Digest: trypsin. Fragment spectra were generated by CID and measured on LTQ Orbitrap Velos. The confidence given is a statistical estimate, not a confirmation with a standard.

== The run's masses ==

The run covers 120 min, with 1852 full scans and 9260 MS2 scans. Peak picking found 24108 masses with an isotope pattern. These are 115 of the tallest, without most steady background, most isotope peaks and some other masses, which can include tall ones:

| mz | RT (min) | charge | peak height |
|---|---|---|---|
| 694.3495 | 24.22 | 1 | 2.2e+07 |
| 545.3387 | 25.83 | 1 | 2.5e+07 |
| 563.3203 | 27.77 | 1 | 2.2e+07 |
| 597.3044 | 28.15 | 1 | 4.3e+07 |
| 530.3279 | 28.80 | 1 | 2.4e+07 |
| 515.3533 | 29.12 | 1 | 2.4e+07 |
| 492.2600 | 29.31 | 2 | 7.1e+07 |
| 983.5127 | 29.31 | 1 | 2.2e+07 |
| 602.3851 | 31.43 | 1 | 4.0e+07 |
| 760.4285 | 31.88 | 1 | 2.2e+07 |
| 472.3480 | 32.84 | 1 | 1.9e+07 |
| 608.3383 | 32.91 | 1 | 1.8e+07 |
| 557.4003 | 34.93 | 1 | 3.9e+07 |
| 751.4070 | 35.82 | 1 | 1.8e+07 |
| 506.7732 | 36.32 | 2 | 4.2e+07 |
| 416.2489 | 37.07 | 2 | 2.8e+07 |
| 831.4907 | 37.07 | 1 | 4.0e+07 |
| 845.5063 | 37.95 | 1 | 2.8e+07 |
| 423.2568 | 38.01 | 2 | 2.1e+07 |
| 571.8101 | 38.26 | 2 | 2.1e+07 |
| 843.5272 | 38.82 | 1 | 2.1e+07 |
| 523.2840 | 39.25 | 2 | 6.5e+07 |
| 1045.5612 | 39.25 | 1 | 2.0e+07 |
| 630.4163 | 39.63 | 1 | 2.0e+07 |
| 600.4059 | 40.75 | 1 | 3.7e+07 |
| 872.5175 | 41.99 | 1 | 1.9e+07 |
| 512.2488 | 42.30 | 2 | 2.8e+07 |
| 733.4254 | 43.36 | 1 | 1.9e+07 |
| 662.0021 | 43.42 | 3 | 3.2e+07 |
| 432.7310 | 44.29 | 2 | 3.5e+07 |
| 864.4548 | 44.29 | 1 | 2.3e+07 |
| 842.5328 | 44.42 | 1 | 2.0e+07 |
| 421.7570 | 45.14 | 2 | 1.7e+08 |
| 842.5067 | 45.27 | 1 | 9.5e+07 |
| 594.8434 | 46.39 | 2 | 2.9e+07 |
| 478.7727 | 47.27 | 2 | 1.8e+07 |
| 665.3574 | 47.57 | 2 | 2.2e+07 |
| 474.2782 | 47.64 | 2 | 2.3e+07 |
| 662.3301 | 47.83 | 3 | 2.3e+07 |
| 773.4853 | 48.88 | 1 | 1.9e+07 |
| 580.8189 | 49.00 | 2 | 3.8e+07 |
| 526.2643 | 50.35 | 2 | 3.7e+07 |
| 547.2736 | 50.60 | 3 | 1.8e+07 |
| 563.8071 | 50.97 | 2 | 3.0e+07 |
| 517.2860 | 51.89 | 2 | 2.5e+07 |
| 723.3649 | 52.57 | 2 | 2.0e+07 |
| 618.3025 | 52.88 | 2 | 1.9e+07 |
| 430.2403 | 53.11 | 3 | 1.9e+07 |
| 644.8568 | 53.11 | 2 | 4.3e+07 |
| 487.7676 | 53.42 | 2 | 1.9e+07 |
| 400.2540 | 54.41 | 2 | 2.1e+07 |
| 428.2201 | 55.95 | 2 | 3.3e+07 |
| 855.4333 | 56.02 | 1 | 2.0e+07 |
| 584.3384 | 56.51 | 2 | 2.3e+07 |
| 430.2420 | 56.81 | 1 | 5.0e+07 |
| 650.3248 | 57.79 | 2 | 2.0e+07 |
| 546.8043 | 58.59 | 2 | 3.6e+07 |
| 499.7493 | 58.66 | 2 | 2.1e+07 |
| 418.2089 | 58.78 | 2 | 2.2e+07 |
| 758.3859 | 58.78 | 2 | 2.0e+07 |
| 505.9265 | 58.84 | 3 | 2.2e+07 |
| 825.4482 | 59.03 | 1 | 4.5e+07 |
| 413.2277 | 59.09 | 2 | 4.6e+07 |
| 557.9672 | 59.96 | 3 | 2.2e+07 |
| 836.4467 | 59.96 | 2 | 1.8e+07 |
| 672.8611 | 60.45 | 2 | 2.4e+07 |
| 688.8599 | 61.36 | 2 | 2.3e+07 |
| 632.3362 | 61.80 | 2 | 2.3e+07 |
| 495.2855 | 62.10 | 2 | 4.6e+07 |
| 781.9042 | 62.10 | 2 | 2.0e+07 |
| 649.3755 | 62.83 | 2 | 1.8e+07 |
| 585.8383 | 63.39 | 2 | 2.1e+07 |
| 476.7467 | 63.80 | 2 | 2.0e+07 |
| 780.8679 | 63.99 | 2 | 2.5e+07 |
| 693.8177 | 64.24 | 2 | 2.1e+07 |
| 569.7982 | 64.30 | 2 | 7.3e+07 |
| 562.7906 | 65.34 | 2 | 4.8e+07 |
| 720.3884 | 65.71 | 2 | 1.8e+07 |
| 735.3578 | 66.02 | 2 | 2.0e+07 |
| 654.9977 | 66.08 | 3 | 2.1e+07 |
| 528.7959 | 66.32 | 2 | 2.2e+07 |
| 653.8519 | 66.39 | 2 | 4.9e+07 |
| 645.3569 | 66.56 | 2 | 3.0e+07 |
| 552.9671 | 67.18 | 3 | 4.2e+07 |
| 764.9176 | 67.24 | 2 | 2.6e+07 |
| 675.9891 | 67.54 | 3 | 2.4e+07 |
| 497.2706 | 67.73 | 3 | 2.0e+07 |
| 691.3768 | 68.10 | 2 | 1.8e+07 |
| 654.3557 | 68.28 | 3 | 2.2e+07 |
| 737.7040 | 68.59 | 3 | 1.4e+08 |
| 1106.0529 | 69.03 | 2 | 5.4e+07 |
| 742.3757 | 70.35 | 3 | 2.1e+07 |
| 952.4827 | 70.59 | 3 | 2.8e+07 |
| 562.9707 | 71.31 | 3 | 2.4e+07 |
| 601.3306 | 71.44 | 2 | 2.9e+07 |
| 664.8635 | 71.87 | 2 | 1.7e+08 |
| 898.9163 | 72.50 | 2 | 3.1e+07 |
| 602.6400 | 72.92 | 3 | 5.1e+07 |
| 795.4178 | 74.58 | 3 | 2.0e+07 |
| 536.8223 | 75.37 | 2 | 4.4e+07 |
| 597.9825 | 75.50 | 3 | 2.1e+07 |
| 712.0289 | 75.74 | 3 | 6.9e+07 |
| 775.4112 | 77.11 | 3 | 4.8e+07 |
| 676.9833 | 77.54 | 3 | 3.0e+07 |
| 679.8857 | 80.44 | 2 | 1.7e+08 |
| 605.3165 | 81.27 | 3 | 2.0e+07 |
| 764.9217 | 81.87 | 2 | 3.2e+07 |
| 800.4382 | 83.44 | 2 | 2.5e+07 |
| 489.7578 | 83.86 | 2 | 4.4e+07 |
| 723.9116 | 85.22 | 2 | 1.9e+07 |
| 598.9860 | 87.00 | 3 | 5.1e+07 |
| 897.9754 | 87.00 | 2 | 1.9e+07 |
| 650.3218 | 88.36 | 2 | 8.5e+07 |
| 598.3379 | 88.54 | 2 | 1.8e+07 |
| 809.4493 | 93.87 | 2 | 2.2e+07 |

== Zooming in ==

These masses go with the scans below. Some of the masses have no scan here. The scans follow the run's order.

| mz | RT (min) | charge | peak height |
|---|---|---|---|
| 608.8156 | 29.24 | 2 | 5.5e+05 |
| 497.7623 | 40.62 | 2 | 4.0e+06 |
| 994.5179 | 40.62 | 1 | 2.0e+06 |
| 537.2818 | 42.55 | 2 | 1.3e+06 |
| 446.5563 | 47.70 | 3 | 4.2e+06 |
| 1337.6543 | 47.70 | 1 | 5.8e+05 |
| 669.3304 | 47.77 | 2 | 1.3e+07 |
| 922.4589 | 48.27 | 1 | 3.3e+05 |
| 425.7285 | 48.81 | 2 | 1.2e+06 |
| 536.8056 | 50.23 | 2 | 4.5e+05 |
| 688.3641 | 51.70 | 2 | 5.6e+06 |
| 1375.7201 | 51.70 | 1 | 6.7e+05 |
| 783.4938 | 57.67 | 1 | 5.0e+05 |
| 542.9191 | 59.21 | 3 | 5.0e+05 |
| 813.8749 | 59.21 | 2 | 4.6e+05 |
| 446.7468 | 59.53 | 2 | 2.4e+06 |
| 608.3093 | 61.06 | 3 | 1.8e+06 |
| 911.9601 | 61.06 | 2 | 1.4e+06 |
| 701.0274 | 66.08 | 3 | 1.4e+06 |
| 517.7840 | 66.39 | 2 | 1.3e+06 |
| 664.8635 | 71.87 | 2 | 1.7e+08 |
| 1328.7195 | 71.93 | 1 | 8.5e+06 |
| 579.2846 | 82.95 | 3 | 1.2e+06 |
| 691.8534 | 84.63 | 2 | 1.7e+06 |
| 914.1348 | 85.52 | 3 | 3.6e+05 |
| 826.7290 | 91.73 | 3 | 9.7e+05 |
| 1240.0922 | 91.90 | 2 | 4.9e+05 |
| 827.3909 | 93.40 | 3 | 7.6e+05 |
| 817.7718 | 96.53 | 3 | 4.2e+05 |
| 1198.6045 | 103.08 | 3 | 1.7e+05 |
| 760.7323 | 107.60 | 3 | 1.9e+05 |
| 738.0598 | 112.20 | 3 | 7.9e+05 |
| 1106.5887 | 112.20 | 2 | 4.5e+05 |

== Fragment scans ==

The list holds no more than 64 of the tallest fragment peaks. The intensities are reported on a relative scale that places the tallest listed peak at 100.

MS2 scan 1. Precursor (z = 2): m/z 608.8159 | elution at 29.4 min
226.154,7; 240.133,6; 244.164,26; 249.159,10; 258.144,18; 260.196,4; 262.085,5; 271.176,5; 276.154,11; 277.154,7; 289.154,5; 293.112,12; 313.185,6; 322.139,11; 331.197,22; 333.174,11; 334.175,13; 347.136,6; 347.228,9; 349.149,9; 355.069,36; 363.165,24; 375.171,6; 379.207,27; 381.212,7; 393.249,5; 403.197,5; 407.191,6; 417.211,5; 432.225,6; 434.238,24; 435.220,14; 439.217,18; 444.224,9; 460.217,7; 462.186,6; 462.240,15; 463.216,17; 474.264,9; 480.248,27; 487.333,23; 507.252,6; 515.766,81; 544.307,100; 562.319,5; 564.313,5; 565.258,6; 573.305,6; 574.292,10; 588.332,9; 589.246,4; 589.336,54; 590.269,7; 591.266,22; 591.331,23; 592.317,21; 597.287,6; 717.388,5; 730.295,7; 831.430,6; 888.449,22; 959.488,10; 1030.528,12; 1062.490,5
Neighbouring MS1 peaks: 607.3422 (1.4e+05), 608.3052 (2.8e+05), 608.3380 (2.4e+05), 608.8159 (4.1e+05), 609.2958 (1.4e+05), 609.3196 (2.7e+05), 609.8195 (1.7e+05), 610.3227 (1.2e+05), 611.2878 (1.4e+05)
Explained peaks: y4 (487.33); y6 +DD (717.39); y7 +N (831.43); y8 +G (888.45); y9 +A (959.49); y9++ (480.25); y10 +A (1030.53); y10++ (515.77); b3 +SVA (258.14); b8 (730.30); y10-NH3++ (507.25); b3-H2O (240.13)
Top hit: SVAAGNDDLARK - 0.99

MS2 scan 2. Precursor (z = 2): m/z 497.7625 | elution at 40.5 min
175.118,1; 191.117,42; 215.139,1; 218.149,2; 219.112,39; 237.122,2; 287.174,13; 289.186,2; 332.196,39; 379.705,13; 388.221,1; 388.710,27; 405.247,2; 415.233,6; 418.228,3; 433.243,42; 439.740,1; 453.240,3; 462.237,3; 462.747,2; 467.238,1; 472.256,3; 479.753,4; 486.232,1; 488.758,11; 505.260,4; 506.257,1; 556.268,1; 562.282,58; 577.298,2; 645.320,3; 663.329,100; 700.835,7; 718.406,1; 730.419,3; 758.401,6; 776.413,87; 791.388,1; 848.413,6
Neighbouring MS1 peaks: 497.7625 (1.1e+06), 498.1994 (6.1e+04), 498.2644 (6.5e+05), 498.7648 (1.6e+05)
Explained peaks: y2 +AK (218.15); y3 +A (289.19); y4 +E (418.23); y5 +S (505.26); y6 +G (562.28); y7 +T (663.33); y8 +I (776.41); y8++ (388.71); b2 +AF (219.11); b3 +I (332.20); b4 +T (433.24); b6 +GS (577.30); b9 +EAA (848.41); y7-H2O (645.32); y8-H2O (758.40); y8-H2O++ (379.71); y9-H2O++ (453.24); b4-H2O (415.23); b5-H2O (472.26); a2 (191.12); a4 (405.25); prec-H2O++ (488.76); internal-IT (215.14)
Top hit: AFITGSEAAK - 0.99

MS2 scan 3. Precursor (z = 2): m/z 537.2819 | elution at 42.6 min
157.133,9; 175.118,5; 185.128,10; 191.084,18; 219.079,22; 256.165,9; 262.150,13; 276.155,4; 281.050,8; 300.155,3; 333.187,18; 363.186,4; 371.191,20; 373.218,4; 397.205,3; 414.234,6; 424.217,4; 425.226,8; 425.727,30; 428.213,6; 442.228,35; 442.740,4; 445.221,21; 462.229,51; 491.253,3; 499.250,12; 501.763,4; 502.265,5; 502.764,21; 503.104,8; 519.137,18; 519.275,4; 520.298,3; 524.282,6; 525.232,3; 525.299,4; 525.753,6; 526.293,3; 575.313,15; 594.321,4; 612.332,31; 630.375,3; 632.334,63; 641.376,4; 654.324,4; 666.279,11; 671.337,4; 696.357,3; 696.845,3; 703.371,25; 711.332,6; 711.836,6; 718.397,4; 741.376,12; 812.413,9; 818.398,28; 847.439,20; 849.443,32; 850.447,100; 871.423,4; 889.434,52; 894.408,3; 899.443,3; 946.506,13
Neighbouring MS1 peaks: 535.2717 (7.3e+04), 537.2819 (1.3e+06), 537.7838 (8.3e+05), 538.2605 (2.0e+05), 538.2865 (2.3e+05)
Explained peaks: y1 +R (175.12); y2 +S (262.15); y3 +A (333.19); y4 +E (462.23); y5 +I (575.31); y6 +G (632.33); y7 +A (703.37); y8 +D (818.40); y9 +A (889.43); y9++ (445.22); y10++ +L (501.76); b2 +AL (185.13); b3 +A (256.17); b4 +D (371.19); b5 +A (442.23); b6 +G (499.25); b7 +I (612.33); b8 +E (741.38); b9 +A (812.41); b10 +S (899.44); y9-H2O (871.42); b5-H2O (424.22); b7-H2O (594.32); a2 (157.13); a5 (414.23); internal-LAD (300.16)
Top hit: ALADAGIEASR - 0.99

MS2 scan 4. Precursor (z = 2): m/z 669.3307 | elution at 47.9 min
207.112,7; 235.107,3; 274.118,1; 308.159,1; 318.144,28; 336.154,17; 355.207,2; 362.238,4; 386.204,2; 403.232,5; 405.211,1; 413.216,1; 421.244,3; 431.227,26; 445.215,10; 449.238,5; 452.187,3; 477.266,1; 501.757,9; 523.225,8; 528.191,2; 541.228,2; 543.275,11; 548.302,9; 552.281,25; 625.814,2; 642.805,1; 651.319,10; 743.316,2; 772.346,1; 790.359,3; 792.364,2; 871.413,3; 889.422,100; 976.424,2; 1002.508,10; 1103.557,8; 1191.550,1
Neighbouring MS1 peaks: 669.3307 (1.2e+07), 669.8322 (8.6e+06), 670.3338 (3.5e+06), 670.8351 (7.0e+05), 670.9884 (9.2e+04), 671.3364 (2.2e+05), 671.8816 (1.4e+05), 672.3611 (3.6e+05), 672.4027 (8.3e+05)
Explained peaks: y3 +SKK (362.24); y4 +D (477.27); y5 +A (548.30); y7 +ED (792.36); y8 +P (889.42); y8++ (445.22); y9 +L (1002.51); y9++ (501.76); y10 +T (1103.56); y10++ (552.28); y11++ +F (625.81); b2 +SF (235.11); b3 +T (336.15); b4 +L (449.24); b7 +PED (790.36); b9 +AD (976.42); b11 +SK (1191.55); y8-H2O (871.41); y10-H2O++ (543.28); b3-H2O (318.14); b4-H2O (431.23); b7-H2O (772.35); a2 (207.11); a3 (308.16); a4 (421.24); internal-PEDAD (528.19)
Top hit: SFTLPEDADSKK - 0.99

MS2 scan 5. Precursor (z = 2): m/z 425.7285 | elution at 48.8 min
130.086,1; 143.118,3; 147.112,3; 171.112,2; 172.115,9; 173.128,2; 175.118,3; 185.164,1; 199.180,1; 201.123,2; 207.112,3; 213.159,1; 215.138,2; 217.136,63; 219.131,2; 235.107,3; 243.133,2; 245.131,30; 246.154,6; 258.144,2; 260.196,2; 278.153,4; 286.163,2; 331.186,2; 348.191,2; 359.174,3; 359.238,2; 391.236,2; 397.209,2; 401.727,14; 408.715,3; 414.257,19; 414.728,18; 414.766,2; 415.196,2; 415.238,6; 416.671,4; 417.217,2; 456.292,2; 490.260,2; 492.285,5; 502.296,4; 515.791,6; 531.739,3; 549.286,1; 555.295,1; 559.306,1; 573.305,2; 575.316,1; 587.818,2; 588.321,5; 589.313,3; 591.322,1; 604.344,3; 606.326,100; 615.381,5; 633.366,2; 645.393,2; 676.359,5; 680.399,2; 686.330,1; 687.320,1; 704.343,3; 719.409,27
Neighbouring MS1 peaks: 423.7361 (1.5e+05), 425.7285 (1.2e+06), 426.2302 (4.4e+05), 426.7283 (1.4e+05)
Explained peaks: y1 +K (147.11); y2 +M (278.15); y3 +L (391.24); y4 +T (492.29); y5 +N (606.33); y6 +I (719.41); b2 +MI (245.13); b3 +N (359.17); b5 +TL (573.31); b6 +M (704.34); y1-NH3 (130.09); y5-H2O (588.32); b5-H2O (555.30); b6-H2O (686.33); b6-NH3 (687.32); a2 (217.14); prec-NH3++ (417.22); internal-TL (215.14)
Top hit: MINTLMK - 0.99

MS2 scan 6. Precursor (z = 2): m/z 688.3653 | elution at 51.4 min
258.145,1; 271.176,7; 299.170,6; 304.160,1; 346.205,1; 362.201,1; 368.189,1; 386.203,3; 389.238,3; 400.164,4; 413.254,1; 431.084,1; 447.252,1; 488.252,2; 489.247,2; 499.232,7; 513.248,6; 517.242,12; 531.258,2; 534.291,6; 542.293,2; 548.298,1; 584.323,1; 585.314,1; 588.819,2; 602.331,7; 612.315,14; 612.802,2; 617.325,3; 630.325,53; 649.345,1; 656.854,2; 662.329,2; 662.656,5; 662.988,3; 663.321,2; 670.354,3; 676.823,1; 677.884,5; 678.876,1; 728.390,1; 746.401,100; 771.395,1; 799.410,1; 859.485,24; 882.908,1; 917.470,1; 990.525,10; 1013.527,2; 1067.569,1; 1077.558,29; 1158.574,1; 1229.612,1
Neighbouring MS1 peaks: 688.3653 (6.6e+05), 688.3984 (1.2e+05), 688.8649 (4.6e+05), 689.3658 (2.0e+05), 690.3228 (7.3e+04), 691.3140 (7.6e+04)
Explained peaks: y4 (346.21); y5 +T (447.25); y6 +T (548.30); y7 +T (649.35); y8 +P (746.40); y9 +I (859.49); y10 +M (990.53); y11 +S (1077.56); y12++ +V (588.82); y13++ +G (617.33); b4 (299.17); b5 +S (386.20); b6 +M (517.24); b7 +I (630.33); b13 (1158.57); b14 +A (1229.61); y3-H2O (271.18); y8-H2O (728.39); b5-H2O (368.19); b6-H2O (499.23); b7-H2O (612.32); a6 (489.25); a7 (602.33)
Top hit: AAGVSMIPTTTGAAK - 0.99

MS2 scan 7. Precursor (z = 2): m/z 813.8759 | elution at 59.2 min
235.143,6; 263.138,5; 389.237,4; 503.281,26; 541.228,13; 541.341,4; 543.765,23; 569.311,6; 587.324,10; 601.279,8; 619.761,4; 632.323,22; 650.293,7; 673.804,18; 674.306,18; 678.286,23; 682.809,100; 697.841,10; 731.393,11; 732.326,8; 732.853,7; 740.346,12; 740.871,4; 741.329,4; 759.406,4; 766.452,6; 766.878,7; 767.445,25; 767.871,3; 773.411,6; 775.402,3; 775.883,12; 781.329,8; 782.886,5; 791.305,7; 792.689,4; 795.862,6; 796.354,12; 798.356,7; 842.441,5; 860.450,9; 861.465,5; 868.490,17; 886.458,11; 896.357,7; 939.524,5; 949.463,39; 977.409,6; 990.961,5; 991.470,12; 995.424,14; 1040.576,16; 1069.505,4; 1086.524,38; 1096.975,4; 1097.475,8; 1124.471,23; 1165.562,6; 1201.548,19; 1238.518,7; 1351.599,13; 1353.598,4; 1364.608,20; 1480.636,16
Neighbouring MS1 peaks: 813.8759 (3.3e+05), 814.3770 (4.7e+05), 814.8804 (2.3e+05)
Explained peaks: y3 +LEK (389.24); y4 +N (503.28); y5 +E (632.32); y6 +V (731.39); y8 +MS (949.46); y9 +H (1086.52); y9++ (543.77); y10 +D (1201.55); y10++ (601.28); y11 +Y (1364.61); y11++ (682.81); b2 +YV (263.14); b4 +YD (541.23); b5 +H (678.29); b7 +MS (896.36); b8 +V (995.42); b9 +E (1124.47); b10 +N (1238.52); b10++ (619.76); b11 +L (1351.60); b12 +E (1480.64); y9-NH3 (1069.51); y11-H2O++ (673.80); b8-H2O (977.41); a2 (235.14); a5 (650.29); y11-H2O++ isotope (674.31)
Top hit: YVYDHMSVENLEK - 0.99

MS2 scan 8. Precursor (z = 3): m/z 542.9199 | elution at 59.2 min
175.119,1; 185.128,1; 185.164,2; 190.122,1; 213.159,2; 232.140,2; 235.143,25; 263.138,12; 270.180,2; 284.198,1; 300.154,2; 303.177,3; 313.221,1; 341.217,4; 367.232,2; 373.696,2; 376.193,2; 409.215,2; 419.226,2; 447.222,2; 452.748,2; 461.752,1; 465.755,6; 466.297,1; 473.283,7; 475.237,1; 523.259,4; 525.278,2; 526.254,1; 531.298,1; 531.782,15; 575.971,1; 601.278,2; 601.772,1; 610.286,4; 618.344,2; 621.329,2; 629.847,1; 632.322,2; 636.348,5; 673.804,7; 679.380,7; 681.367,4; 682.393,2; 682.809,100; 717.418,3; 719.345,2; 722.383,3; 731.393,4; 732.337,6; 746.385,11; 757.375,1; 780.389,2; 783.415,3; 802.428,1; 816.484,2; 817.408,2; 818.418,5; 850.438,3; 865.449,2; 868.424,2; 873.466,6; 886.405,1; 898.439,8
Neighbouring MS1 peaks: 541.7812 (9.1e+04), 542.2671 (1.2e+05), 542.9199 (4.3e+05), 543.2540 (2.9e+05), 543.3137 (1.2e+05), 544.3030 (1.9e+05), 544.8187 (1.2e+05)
Same neutral mass as scan 7, in a different charge state and at about the same time. Shared peaks include scan 7's b2, y5, y6, y10++ and y11++.
Explained peaks: y5 (632.32); y6 +V (731.39); y7 +S (818.42); y8++ +M (475.24); y10++ +DH (601.28); y11++ +Y (682.81); y12++ +V (732.34); b2 +YV (263.14); y11-H2O++ (673.80); a2 (235.14)
Top hit: YVYDHMSVENLEK - 0.99

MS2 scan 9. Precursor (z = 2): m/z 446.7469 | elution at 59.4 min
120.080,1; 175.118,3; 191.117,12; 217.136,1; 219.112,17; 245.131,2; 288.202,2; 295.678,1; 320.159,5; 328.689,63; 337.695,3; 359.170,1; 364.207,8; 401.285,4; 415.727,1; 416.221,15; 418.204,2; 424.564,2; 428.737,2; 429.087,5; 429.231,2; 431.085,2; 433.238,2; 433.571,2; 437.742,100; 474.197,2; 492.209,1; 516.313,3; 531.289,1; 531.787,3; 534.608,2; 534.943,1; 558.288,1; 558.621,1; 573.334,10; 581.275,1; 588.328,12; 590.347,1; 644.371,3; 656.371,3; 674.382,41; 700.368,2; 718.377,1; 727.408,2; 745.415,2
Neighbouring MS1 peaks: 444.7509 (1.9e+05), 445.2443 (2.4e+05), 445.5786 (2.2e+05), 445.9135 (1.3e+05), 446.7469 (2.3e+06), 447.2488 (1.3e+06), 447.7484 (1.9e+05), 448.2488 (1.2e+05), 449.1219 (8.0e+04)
Explained peaks: y1 +R (175.12); y2 +L (288.20); y3 +L (401.29); y4 +D (516.31); y5 +G (573.33); y6 +T (674.38); y6++ (337.70); y7 +A (745.42); b2 +FA (219.11); b3 +T (320.16); b5 +GD (492.21); b7 +LL (718.38); y6-H2O (656.37); y6-H2O++ (328.69); y7-H2O (727.41); y7-H2O++ (364.21); b4-H2O (359.17); b5-H2O (474.20); b7-H2O (700.37); a2 (191.12); prec-H2O++ (437.74); F immonium (120.08)
Top hit: FATGDLLR - 0.99

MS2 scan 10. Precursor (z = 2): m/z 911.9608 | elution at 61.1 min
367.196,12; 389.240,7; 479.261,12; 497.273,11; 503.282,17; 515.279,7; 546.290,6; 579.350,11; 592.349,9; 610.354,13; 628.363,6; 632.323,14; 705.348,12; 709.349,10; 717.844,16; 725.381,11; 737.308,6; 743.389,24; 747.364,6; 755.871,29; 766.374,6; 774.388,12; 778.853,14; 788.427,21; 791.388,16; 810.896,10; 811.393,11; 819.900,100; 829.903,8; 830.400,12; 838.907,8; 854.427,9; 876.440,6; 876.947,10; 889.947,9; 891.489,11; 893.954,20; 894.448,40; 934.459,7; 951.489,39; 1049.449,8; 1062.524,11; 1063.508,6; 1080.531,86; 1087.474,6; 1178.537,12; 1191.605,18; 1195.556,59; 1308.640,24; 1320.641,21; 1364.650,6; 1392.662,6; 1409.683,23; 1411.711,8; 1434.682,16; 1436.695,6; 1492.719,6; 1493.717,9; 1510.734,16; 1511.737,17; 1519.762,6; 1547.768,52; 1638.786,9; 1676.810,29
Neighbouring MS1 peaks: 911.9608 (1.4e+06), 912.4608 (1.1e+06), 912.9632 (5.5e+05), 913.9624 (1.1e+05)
Explained peaks: y3 +IEK (389.24); y4 +N (503.28); y5 +E (632.32); y6 +R (788.43); y7 +Y (951.49); y8 +E (1080.53); y9 +D (1195.56); y10 +L (1308.64); y11 +T (1409.68); y11++ (705.35); y12 +T (1510.73); y12++ (755.87); y13++ +A (791.39); y14 +G (1638.79); y14++ (819.90); y15++ +I (876.44); b6 (515.28); b7 +L (628.36); b8 +D (743.39); b11 +EYR (1191.61); b12 +E (1320.64); b13 +N (1434.68); b13++ (717.84); b14 +I (1547.77); b14++ (774.39); b15 +E (1676.81); b15++ (838.91); y7-NH3 (934.46); y8-H2O (1062.52); y8-NH3 (1063.51); y9-NH3 (1178.54); y11-NH3 (1392.66); y12-H2O (1492.72); y12-NH3 (1493.72); y12-NH3++ (747.36); y14-H2O++ (810.90); y14-NH3++ (811.39); b6-H2O (497.27); b7-H2O (610.35); b8-H2O (725.38); b9-H2O (854.43); b15-H2O++ (829.90); b15-NH3++ (830.40); a14 (1519.76); y15++ isotope (876.95); y12 isotope (1511.74)
Top hit: AIGATTLDEYRENIEK - 0.99

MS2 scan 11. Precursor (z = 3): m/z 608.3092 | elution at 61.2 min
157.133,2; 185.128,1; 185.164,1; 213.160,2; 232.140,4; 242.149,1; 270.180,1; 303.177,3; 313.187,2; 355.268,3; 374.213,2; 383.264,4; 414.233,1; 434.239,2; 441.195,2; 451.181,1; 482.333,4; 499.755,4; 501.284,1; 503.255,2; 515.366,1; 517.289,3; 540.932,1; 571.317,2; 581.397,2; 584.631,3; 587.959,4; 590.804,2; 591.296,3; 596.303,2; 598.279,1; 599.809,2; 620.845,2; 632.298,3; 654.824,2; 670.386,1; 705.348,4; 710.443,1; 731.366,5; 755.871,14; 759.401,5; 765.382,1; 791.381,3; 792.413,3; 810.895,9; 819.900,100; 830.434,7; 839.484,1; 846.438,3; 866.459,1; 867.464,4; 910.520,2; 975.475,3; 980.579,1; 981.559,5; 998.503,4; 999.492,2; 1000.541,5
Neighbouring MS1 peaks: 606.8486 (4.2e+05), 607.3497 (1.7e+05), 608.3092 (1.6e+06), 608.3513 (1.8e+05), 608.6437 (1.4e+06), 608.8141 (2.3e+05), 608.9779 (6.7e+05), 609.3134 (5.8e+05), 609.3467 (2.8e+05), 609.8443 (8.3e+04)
The same neutral mass as scan 10, at another charge and at about the same time. Recurring here: scan 10's y11++, y12++ and y14++.
Explained peaks: y9++ (598.28); y10++ +L (654.82); y11++ +T (705.35); y12++ +T (755.87); y14++ +GA (819.90); y15+++ +I (584.63); b2 +AI (185.13); b3 +G (242.15); b4 +A (313.19); b5 +T (414.23); b11++ (596.30); y14-H2O++ (810.90); b14-H2O++ (765.38); a2 (157.13)
Top hit: AIGATTLDEYRENIEK - 0.90

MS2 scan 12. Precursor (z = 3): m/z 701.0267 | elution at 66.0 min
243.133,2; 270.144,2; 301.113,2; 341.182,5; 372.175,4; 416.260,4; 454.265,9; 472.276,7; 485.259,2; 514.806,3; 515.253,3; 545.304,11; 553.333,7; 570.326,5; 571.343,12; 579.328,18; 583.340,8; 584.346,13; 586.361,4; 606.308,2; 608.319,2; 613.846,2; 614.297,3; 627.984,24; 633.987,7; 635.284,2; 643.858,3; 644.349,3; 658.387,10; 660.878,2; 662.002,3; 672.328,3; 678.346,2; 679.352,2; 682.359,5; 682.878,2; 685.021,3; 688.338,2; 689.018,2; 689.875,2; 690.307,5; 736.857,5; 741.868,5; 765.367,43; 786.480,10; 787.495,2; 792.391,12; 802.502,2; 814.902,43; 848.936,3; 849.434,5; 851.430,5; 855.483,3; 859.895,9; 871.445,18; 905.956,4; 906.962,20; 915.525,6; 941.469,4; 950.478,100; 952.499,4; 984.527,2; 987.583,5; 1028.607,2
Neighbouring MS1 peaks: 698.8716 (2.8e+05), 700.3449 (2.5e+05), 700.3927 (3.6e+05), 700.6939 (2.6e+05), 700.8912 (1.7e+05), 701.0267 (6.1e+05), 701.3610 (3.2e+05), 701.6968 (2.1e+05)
Explained peaks: y13++ (736.86); y14++ +G (765.37); y15++ +V (814.90); y16++ +I (871.45); y17++ +A (906.96); y18++ +S (950.48); y18+++ (633.99); b5 (472.28); b6 +V (571.34); y18-H2O++ (941.47); b3-H2O (270.14); b4-H2O (341.18); b5-H2O (454.27); b6-H2O (553.33)
Top hit: SLSAIVGEESLSSSDKSYLK at M+1 - 0.90

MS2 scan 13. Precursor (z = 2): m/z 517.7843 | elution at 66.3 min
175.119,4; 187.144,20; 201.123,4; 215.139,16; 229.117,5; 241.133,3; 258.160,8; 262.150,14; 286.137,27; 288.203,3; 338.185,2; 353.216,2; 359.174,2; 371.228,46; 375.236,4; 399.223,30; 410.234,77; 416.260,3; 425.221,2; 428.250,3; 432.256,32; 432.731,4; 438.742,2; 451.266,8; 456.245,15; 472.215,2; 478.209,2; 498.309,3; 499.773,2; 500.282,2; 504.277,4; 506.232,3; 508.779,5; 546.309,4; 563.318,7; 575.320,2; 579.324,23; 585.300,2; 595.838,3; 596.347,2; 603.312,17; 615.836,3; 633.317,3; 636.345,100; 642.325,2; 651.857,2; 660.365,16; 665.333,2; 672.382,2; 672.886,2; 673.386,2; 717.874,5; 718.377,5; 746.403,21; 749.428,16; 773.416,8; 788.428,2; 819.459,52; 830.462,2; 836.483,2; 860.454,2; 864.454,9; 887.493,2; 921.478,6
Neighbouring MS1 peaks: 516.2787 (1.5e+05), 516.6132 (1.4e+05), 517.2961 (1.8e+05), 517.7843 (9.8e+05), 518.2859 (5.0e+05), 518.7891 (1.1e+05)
Explained peaks: y1 +R (175.12); y2 +S (262.15); y3 +L (375.24); y4 +G (432.26); y5 +F (579.32); y6 +G (636.35); y7 +I (749.43); y8 +D (864.45); y8++ (432.73); y9 +G (921.48); b3 +LGD (286.14); b4 +I (399.22); b5 +G (456.25); b6 +F (603.31); b8 +GL (773.42); b9 +S (860.45); b6-H2O (585.30); b7-H2O (642.33); a4 (371.23); a5 (428.25); a6 (575.32); prec-H2O++ (508.78); internal-LS (201.12); internal-DI (229.12)
Top hit: LGDIGFGLSR - 0.99

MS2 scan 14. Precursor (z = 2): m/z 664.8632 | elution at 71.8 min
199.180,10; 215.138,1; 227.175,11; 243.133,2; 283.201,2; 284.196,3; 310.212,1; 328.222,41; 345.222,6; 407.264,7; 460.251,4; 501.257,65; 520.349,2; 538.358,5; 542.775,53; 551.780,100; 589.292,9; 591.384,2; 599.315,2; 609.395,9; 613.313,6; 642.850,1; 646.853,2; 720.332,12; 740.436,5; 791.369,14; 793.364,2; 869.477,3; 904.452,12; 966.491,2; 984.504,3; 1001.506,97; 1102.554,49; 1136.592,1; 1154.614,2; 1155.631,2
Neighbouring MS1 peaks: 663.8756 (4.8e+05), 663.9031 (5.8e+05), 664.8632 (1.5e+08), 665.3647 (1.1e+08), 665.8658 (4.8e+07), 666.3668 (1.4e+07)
Explained peaks: y3 +GLR (345.22); y4 +D (460.25); y5 +E (589.29); y6 +M (720.33); y7 +A (791.37); y8 +I (904.45); y9 +P (1001.51); y9++ (501.26); y10 +T (1102.55); y10++ (551.78); b2 +LI (227.18); b3 +T (328.22); b5 +PI (538.36); b6 +A (609.40); b7 +M (740.44); b8 +E (869.48); b9 +D (984.50); b11 +GL (1154.61); y10-H2O++ (542.78); y11-H2O++ (599.32); b3-H2O (310.21); b4-H2O (407.26); b5-H2O (520.35); b6-H2O (591.38); b9-H2O (966.49); b11-H2O (1136.59); a2 (199.18); internal-IT (215.14)
Top hit: LITPIAMEDGLR - 0.99

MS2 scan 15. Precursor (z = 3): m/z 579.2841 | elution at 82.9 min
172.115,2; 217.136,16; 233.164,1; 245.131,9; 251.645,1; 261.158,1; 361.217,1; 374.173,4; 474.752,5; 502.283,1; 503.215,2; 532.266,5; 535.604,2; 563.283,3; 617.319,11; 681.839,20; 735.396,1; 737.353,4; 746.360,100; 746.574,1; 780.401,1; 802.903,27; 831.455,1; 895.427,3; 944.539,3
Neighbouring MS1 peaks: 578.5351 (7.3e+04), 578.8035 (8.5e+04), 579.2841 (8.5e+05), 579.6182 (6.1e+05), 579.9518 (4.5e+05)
Explained peaks: y4 (502.28); y4++ (251.65); y8++ (474.75); y9++ +D (532.27); y12++ +EAV (681.84); y13++ +Q(+0.98) (746.36); y14++ +L (802.90); y14+++ (535.60); b2 +ML (245.13); b3 +Q(+0.98) (374.17); b4 +E (503.22); y13-H2O++ (737.35); a2 (217.14); internal-LF-CO (233.16); internal-LF (261.16)
Top hit: MLQ(+0.98)EAVDALFDNGRR - 0.99

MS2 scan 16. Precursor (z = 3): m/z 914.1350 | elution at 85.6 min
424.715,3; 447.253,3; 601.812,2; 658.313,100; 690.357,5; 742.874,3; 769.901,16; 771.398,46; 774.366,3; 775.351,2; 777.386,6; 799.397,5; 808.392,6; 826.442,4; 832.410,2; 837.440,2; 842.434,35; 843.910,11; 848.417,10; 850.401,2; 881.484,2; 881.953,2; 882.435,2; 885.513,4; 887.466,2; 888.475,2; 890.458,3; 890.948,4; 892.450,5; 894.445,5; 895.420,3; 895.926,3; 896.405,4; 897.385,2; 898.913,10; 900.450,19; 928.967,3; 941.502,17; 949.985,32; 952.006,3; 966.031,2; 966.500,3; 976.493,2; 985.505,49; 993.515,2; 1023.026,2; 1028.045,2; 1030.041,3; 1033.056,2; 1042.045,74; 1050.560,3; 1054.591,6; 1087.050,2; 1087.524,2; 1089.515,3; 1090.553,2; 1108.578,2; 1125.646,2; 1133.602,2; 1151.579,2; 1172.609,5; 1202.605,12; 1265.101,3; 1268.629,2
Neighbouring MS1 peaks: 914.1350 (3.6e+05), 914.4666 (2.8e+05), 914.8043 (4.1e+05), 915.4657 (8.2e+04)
Explained peaks: y6 (658.31); y7 +L (771.40); y8 +A (842.43); y9 +V (941.50); y10 +L (1054.59); y15++ (769.90); y16++ +L (826.44); b9 (1089.52); b10 +L (1202.61); b13++ +PGQ (742.87); b14++ +M (808.39); b15++ +A (843.91); b16++ +L (900.45); b17++ +V (949.99); b18++ +A (985.51); b19++ +L (1042.05); b18-H2O++ (976.49)
Top hit: LSDPDYREILPGQMALVALPEGEAR - 0.90

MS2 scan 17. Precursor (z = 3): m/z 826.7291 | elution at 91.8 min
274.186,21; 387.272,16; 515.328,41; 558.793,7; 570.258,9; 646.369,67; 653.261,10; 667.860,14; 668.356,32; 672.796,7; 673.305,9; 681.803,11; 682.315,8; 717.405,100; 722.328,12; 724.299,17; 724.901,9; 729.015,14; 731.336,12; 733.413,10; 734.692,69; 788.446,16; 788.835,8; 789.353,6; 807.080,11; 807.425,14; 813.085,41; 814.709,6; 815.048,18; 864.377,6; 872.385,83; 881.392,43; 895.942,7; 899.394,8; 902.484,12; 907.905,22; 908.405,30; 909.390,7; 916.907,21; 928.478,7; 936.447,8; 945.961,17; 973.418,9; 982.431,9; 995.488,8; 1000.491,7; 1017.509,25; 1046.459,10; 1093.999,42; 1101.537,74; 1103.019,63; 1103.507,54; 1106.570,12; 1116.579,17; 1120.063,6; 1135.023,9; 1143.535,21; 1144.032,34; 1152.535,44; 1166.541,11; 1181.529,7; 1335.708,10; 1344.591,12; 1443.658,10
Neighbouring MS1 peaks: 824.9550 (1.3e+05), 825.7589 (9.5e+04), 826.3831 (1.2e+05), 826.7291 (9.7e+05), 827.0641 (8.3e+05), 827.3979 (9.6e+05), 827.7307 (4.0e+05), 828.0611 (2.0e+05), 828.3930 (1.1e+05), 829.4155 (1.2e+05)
Explained peaks: y2 +VR (274.19); y3 +L (387.27); y4 +Q (515.33); y5 +M (646.37); y6 +A (717.41); y7 +A (788.45); y8 +N (902.48); y9 +D (1017.51); y10 +V (1116.58); y10++ (558.79); y16++ (945.96); y17++ +V (995.49); y19++ +PD (1101.54); y19+++ (734.69); b11++ (681.80); b12++ +V (731.34); b15++ +DNA (881.39); b16++ +A (916.91); b17++ +M (982.43); b18++ +Q (1046.46); b20++ +LV (1152.54); y9-NH3 (1000.49); b5-H2O (570.26); b10-H2O (1181.53); b11-H2O (1344.59); b11-H2O++ (672.80); b12-H2O (1443.66); b12-H2O++ (722.33); b15-H2O++ (872.39); b16-H2O++ (907.91); b16-NH3++ (908.41); b17-H2O++ (973.42); b19-H2O++ (1094.00); b20-H2O++ (1143.54); b20-NH3++ (1144.03)
Top hit: EFPDVTLEHMYVDNAAMQLVR - 0.99

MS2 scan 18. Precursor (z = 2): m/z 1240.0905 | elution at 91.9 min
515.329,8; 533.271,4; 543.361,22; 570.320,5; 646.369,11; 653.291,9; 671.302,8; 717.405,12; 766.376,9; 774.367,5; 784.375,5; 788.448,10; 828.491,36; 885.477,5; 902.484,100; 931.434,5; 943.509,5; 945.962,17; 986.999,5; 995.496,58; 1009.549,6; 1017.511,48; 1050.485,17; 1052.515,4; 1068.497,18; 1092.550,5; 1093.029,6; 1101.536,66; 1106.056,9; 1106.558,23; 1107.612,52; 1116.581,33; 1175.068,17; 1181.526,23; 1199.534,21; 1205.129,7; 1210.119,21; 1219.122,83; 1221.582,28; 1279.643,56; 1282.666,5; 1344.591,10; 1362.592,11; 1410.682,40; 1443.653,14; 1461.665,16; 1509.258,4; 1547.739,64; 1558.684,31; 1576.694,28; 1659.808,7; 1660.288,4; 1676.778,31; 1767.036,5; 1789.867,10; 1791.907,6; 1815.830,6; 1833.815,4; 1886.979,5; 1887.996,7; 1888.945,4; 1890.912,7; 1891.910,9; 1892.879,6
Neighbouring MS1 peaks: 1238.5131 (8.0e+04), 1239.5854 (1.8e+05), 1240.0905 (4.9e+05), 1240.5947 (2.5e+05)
Explained peaks: y4 (515.33); y5 +M (646.37); y6 +A (717.41); y7 +A (788.45); y8 +N (902.48); y9 +D (1017.51); y10 +V (1116.58); y11 +Y (1279.64); y12 +M (1410.68); y13 +H (1547.74); y13++ (774.37); y14 +E (1676.78); y15 +L (1789.87); y16 +T (1890.91); y16++ (945.96); y17++ +V (995.50); y19++ +PD (1101.54); y20++ +F (1175.07); b8 (931.43); b9 +H (1068.50); b10 +M (1199.53); b11 +Y (1362.59); b12 +V (1461.67); b13 +D (1576.69); y19-NH3++ (1093.03); b6-H2O (671.30); b9-H2O (1050.49); b10-H2O (1181.53); b11-H2O (1344.59); b12-H2O (1443.65); b13-H2O (1558.68); y16 isotope (1891.91)
Top hit: EFPDVTLEHMYVDNAAMQLVR at M+1 - 0.99

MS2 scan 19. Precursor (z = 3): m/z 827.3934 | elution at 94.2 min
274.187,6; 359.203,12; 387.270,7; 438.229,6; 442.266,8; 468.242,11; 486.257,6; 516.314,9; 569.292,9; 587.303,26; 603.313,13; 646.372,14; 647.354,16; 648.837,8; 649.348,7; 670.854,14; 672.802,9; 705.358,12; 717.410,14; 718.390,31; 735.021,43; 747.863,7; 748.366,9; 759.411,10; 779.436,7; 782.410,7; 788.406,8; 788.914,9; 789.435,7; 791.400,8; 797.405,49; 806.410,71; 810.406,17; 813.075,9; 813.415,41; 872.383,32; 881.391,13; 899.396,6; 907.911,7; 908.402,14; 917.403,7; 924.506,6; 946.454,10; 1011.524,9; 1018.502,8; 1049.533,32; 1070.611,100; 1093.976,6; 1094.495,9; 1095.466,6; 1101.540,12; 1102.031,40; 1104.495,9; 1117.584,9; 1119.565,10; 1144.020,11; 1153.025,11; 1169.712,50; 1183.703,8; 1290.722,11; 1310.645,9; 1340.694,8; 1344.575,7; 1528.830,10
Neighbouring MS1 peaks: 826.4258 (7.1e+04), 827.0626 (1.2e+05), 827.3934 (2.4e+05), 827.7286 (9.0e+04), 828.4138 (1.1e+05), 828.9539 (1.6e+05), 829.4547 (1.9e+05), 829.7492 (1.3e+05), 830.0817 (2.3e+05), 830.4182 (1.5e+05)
Explained peaks: -
Top hit: unassigned

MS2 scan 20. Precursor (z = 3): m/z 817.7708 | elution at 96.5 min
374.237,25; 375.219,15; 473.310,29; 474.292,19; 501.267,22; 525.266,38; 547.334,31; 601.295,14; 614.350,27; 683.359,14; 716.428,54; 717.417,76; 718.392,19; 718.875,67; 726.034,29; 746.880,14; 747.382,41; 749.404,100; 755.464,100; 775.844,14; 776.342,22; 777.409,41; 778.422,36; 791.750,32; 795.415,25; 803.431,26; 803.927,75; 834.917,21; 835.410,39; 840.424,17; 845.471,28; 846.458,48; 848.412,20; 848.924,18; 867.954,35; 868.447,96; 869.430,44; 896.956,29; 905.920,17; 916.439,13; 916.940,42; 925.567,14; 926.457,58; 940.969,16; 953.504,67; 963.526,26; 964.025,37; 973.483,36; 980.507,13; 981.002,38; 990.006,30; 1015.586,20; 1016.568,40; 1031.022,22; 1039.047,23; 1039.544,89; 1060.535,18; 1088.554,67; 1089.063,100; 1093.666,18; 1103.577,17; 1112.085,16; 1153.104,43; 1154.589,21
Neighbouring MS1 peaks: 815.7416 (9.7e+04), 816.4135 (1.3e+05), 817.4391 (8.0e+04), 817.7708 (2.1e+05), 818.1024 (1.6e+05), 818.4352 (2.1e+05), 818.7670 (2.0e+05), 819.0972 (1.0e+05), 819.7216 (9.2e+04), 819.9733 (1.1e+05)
Explained peaks: -
Top hit: unassigned

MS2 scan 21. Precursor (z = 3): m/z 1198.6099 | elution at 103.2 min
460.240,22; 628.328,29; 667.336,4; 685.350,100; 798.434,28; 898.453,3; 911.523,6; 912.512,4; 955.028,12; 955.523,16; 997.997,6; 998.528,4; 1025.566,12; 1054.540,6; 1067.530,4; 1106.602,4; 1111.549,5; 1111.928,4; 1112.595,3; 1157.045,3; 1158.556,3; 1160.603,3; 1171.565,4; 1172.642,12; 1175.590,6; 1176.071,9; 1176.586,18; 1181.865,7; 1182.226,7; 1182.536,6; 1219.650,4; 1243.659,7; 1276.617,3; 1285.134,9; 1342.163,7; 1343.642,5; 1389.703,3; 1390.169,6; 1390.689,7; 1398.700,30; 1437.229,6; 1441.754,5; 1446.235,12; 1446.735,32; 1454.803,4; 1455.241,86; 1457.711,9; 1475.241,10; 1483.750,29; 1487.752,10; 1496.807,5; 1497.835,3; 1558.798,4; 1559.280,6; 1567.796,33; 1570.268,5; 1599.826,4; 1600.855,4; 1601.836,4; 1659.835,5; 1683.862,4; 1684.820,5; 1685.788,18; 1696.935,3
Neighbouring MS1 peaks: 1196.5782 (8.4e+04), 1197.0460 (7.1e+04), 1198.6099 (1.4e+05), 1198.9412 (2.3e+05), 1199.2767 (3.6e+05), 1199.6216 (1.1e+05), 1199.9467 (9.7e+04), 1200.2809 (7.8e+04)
Explained peaks: y4 (460.24); y6 +PA (628.33); y7 +G (685.35); y8 +I (798.43); y9 +I (911.52); y10 +N (1025.57); y11 +F (1172.64); y12 +A (1243.66); y15 +LNE (1599.83); y18++ +PVL (955.03); b16 (1685.79); b19++ +PVL (998.00); b20++ +L (1054.54); b22++ +NE (1176.07); b24++ +AF (1285.13); b25++ +N (1342.16); b26++ +I (1398.70); b27++ +I (1455.24); b28++ +G (1483.75); b30++ +PA (1567.80); b32++ +PS (1659.84); y7-H2O (667.34); b24-NH3++ (1276.62); b26-H2O++ (1389.70); b27-H2O++ (1446.24); b27-NH3++ (1446.74); b28-NH3++ (1475.24); b30-H2O++ (1558.80); b30-NH3++ (1559.28); y18++ isotope (955.52)
Top hit: VQ(+0.98)TSTDLDLSTLSHGEPVLLNEAFNIIGPAPSEK - 0.45 or other - 0.55

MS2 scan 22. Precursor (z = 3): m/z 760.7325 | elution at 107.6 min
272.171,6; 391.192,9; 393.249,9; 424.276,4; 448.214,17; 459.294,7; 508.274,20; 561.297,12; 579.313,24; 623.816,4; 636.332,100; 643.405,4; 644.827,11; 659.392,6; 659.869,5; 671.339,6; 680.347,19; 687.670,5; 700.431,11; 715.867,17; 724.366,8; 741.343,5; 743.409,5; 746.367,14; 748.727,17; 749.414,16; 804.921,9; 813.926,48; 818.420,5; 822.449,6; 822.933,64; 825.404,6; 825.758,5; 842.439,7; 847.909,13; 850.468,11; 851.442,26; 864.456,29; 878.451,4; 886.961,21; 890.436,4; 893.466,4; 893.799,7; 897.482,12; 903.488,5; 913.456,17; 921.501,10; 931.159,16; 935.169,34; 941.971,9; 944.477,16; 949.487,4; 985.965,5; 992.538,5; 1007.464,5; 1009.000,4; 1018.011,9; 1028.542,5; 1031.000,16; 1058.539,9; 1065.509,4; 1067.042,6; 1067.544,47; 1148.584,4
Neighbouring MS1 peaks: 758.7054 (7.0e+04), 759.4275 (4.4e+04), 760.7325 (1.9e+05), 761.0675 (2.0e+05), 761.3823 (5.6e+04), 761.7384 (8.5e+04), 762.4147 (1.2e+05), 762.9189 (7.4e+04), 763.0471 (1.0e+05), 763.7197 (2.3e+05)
Explained peaks: y3 +FVK (393.25); y4 +D (508.27); y5 +A (579.31); y6 +G (636.33); y7 +L (749.41); y8 +T (850.47); y9 +A (921.50); y10 +A (992.54); b13++ (644.83); b14++ +A (680.35); b15++ +A (715.87); b17++ +TL (822.93); b18++ +G (851.44); b19++ +A (886.96); b20++ +D (944.48); b21++ +F (1018.01); b22++ +V (1067.54); y5-H2O (561.30); y9-H2O (903.49); b14-H2O++ (671.34); b17-H2O++ (813.93); b18-H2O++ (842.44); b19-NH3++ (878.45); b21-H2O++ (1009.00); b22-H2O++ (1058.54)
Top hit: EQ(+0.98)DPHLVAGVAGLAATLGADFVK - 0.45 or other - 0.55

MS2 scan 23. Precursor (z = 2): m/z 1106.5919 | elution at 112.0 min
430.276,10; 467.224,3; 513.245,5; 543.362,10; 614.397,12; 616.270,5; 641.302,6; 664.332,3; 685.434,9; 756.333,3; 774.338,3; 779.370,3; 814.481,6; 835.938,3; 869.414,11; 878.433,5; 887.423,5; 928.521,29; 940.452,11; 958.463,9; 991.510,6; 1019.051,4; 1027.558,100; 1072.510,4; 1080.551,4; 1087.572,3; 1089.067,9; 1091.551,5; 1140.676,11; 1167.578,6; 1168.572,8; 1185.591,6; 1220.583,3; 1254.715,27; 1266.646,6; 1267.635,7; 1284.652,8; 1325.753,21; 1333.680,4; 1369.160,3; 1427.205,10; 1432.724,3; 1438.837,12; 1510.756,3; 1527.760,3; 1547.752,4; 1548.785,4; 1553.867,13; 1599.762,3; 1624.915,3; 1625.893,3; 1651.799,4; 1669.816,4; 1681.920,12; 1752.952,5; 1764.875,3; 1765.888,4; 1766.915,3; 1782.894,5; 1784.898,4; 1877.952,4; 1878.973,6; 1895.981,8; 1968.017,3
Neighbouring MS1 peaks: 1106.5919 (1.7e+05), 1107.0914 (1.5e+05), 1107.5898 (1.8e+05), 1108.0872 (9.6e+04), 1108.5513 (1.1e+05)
Explained peaks: y4 (430.28); y5 +L (543.36); y6 +A (614.40); y7 +A (685.43); y8 +E (814.48); y9 +N (928.52); y11 +LV (1140.68); y12 +N (1254.72); y13 +A (1325.75); y14 +L (1438.84); y15 +D (1553.87); y16 +A (1624.92); y17 +G (1681.92); y18 +A (1752.95); y21++ +PGF (1027.56); b9 (774.34); b10 +L (887.42); b11 +A (958.46); b12 +N (1072.51); b13 +L (1185.59); b14 +V (1284.65); b16 +NE (1527.76); b18 +AA (1669.82); b19 +L (1782.89); b20 +L (1895.98); y21-NH3++ (1019.05); b6-H2O (513.25); b8-H2O (641.30); b9-H2O (756.33); b10-H2O (869.41); b11-H2O (940.45); b13-H2O (1167.58); b13-NH3 (1168.57); b14-H2O (1266.65); b14-NH3 (1267.64); b18-H2O (1651.80); b19-H2O (1764.88); b19-NH3 (1765.89); b20-H2O (1877.95); b20-NH3 (1878.97)
Top hit: GTPGFAGADLANLVNEAALLAAR - 0.99

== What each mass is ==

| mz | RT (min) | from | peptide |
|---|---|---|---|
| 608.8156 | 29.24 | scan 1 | SVAAGNDDLARK |
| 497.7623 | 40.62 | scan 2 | AFITGSEAAK |
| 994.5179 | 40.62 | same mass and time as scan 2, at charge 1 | AFITGSEAAK |
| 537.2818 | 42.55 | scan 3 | ALADAGIEASR |
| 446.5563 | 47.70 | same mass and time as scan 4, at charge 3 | SFTLPEDADSKK |
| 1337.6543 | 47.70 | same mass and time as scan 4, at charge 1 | SFTLPEDADSKK |
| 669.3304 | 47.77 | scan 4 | SFTLPEDADSKK |
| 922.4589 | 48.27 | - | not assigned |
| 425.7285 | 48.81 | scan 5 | MINTLMK |
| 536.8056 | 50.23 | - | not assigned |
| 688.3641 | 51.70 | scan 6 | AAGVSMIPTTTGAAK |
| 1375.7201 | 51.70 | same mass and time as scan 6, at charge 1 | AAGVSMIPTTTGAAK |
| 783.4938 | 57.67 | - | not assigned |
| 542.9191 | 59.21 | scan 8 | YVYDHMSVENLEK |
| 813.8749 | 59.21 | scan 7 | YVYDHMSVENLEK |
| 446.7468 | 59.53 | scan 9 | FATGDLLR |
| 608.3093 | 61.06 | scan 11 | AIGATTLDEYRENIEK |
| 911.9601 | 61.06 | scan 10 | AIGATTLDEYRENIEK |
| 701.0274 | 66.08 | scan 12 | SLSAIVGEESLSSSDKSYLK at M+1 |
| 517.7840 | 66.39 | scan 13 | LGDIGFGLSR |
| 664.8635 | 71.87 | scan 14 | LITPIAMEDGLR |
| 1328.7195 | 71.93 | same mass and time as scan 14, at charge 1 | LITPIAMEDGLR |
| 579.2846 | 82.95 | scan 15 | MLQ(+0.98)EAVDALFDNGRR |
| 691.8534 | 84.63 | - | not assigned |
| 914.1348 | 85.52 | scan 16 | LSDPDYREILPGQMALVALPEGEAR |
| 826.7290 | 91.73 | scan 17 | EFPDVTLEHMYVDNAAMQLVR |
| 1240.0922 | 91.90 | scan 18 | EFPDVTLEHMYVDNAAMQLVR at M+1 |
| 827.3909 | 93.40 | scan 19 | not assigned |
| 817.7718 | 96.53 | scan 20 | not assigned |
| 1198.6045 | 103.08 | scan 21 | VQ(+0.98)TSTDLDLSTLSHGEPVLLNEAFNIIGPAPSEK (only a guess) |
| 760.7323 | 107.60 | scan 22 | EQ(+0.98)DPHLVAGVAGLAATLGADFVK (only a guess) |
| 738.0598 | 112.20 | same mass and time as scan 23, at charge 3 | GTPGFAGADLANLVNEAALLAAR |
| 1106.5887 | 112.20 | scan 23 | GTPGFAGADLANLVNEAALLAAR |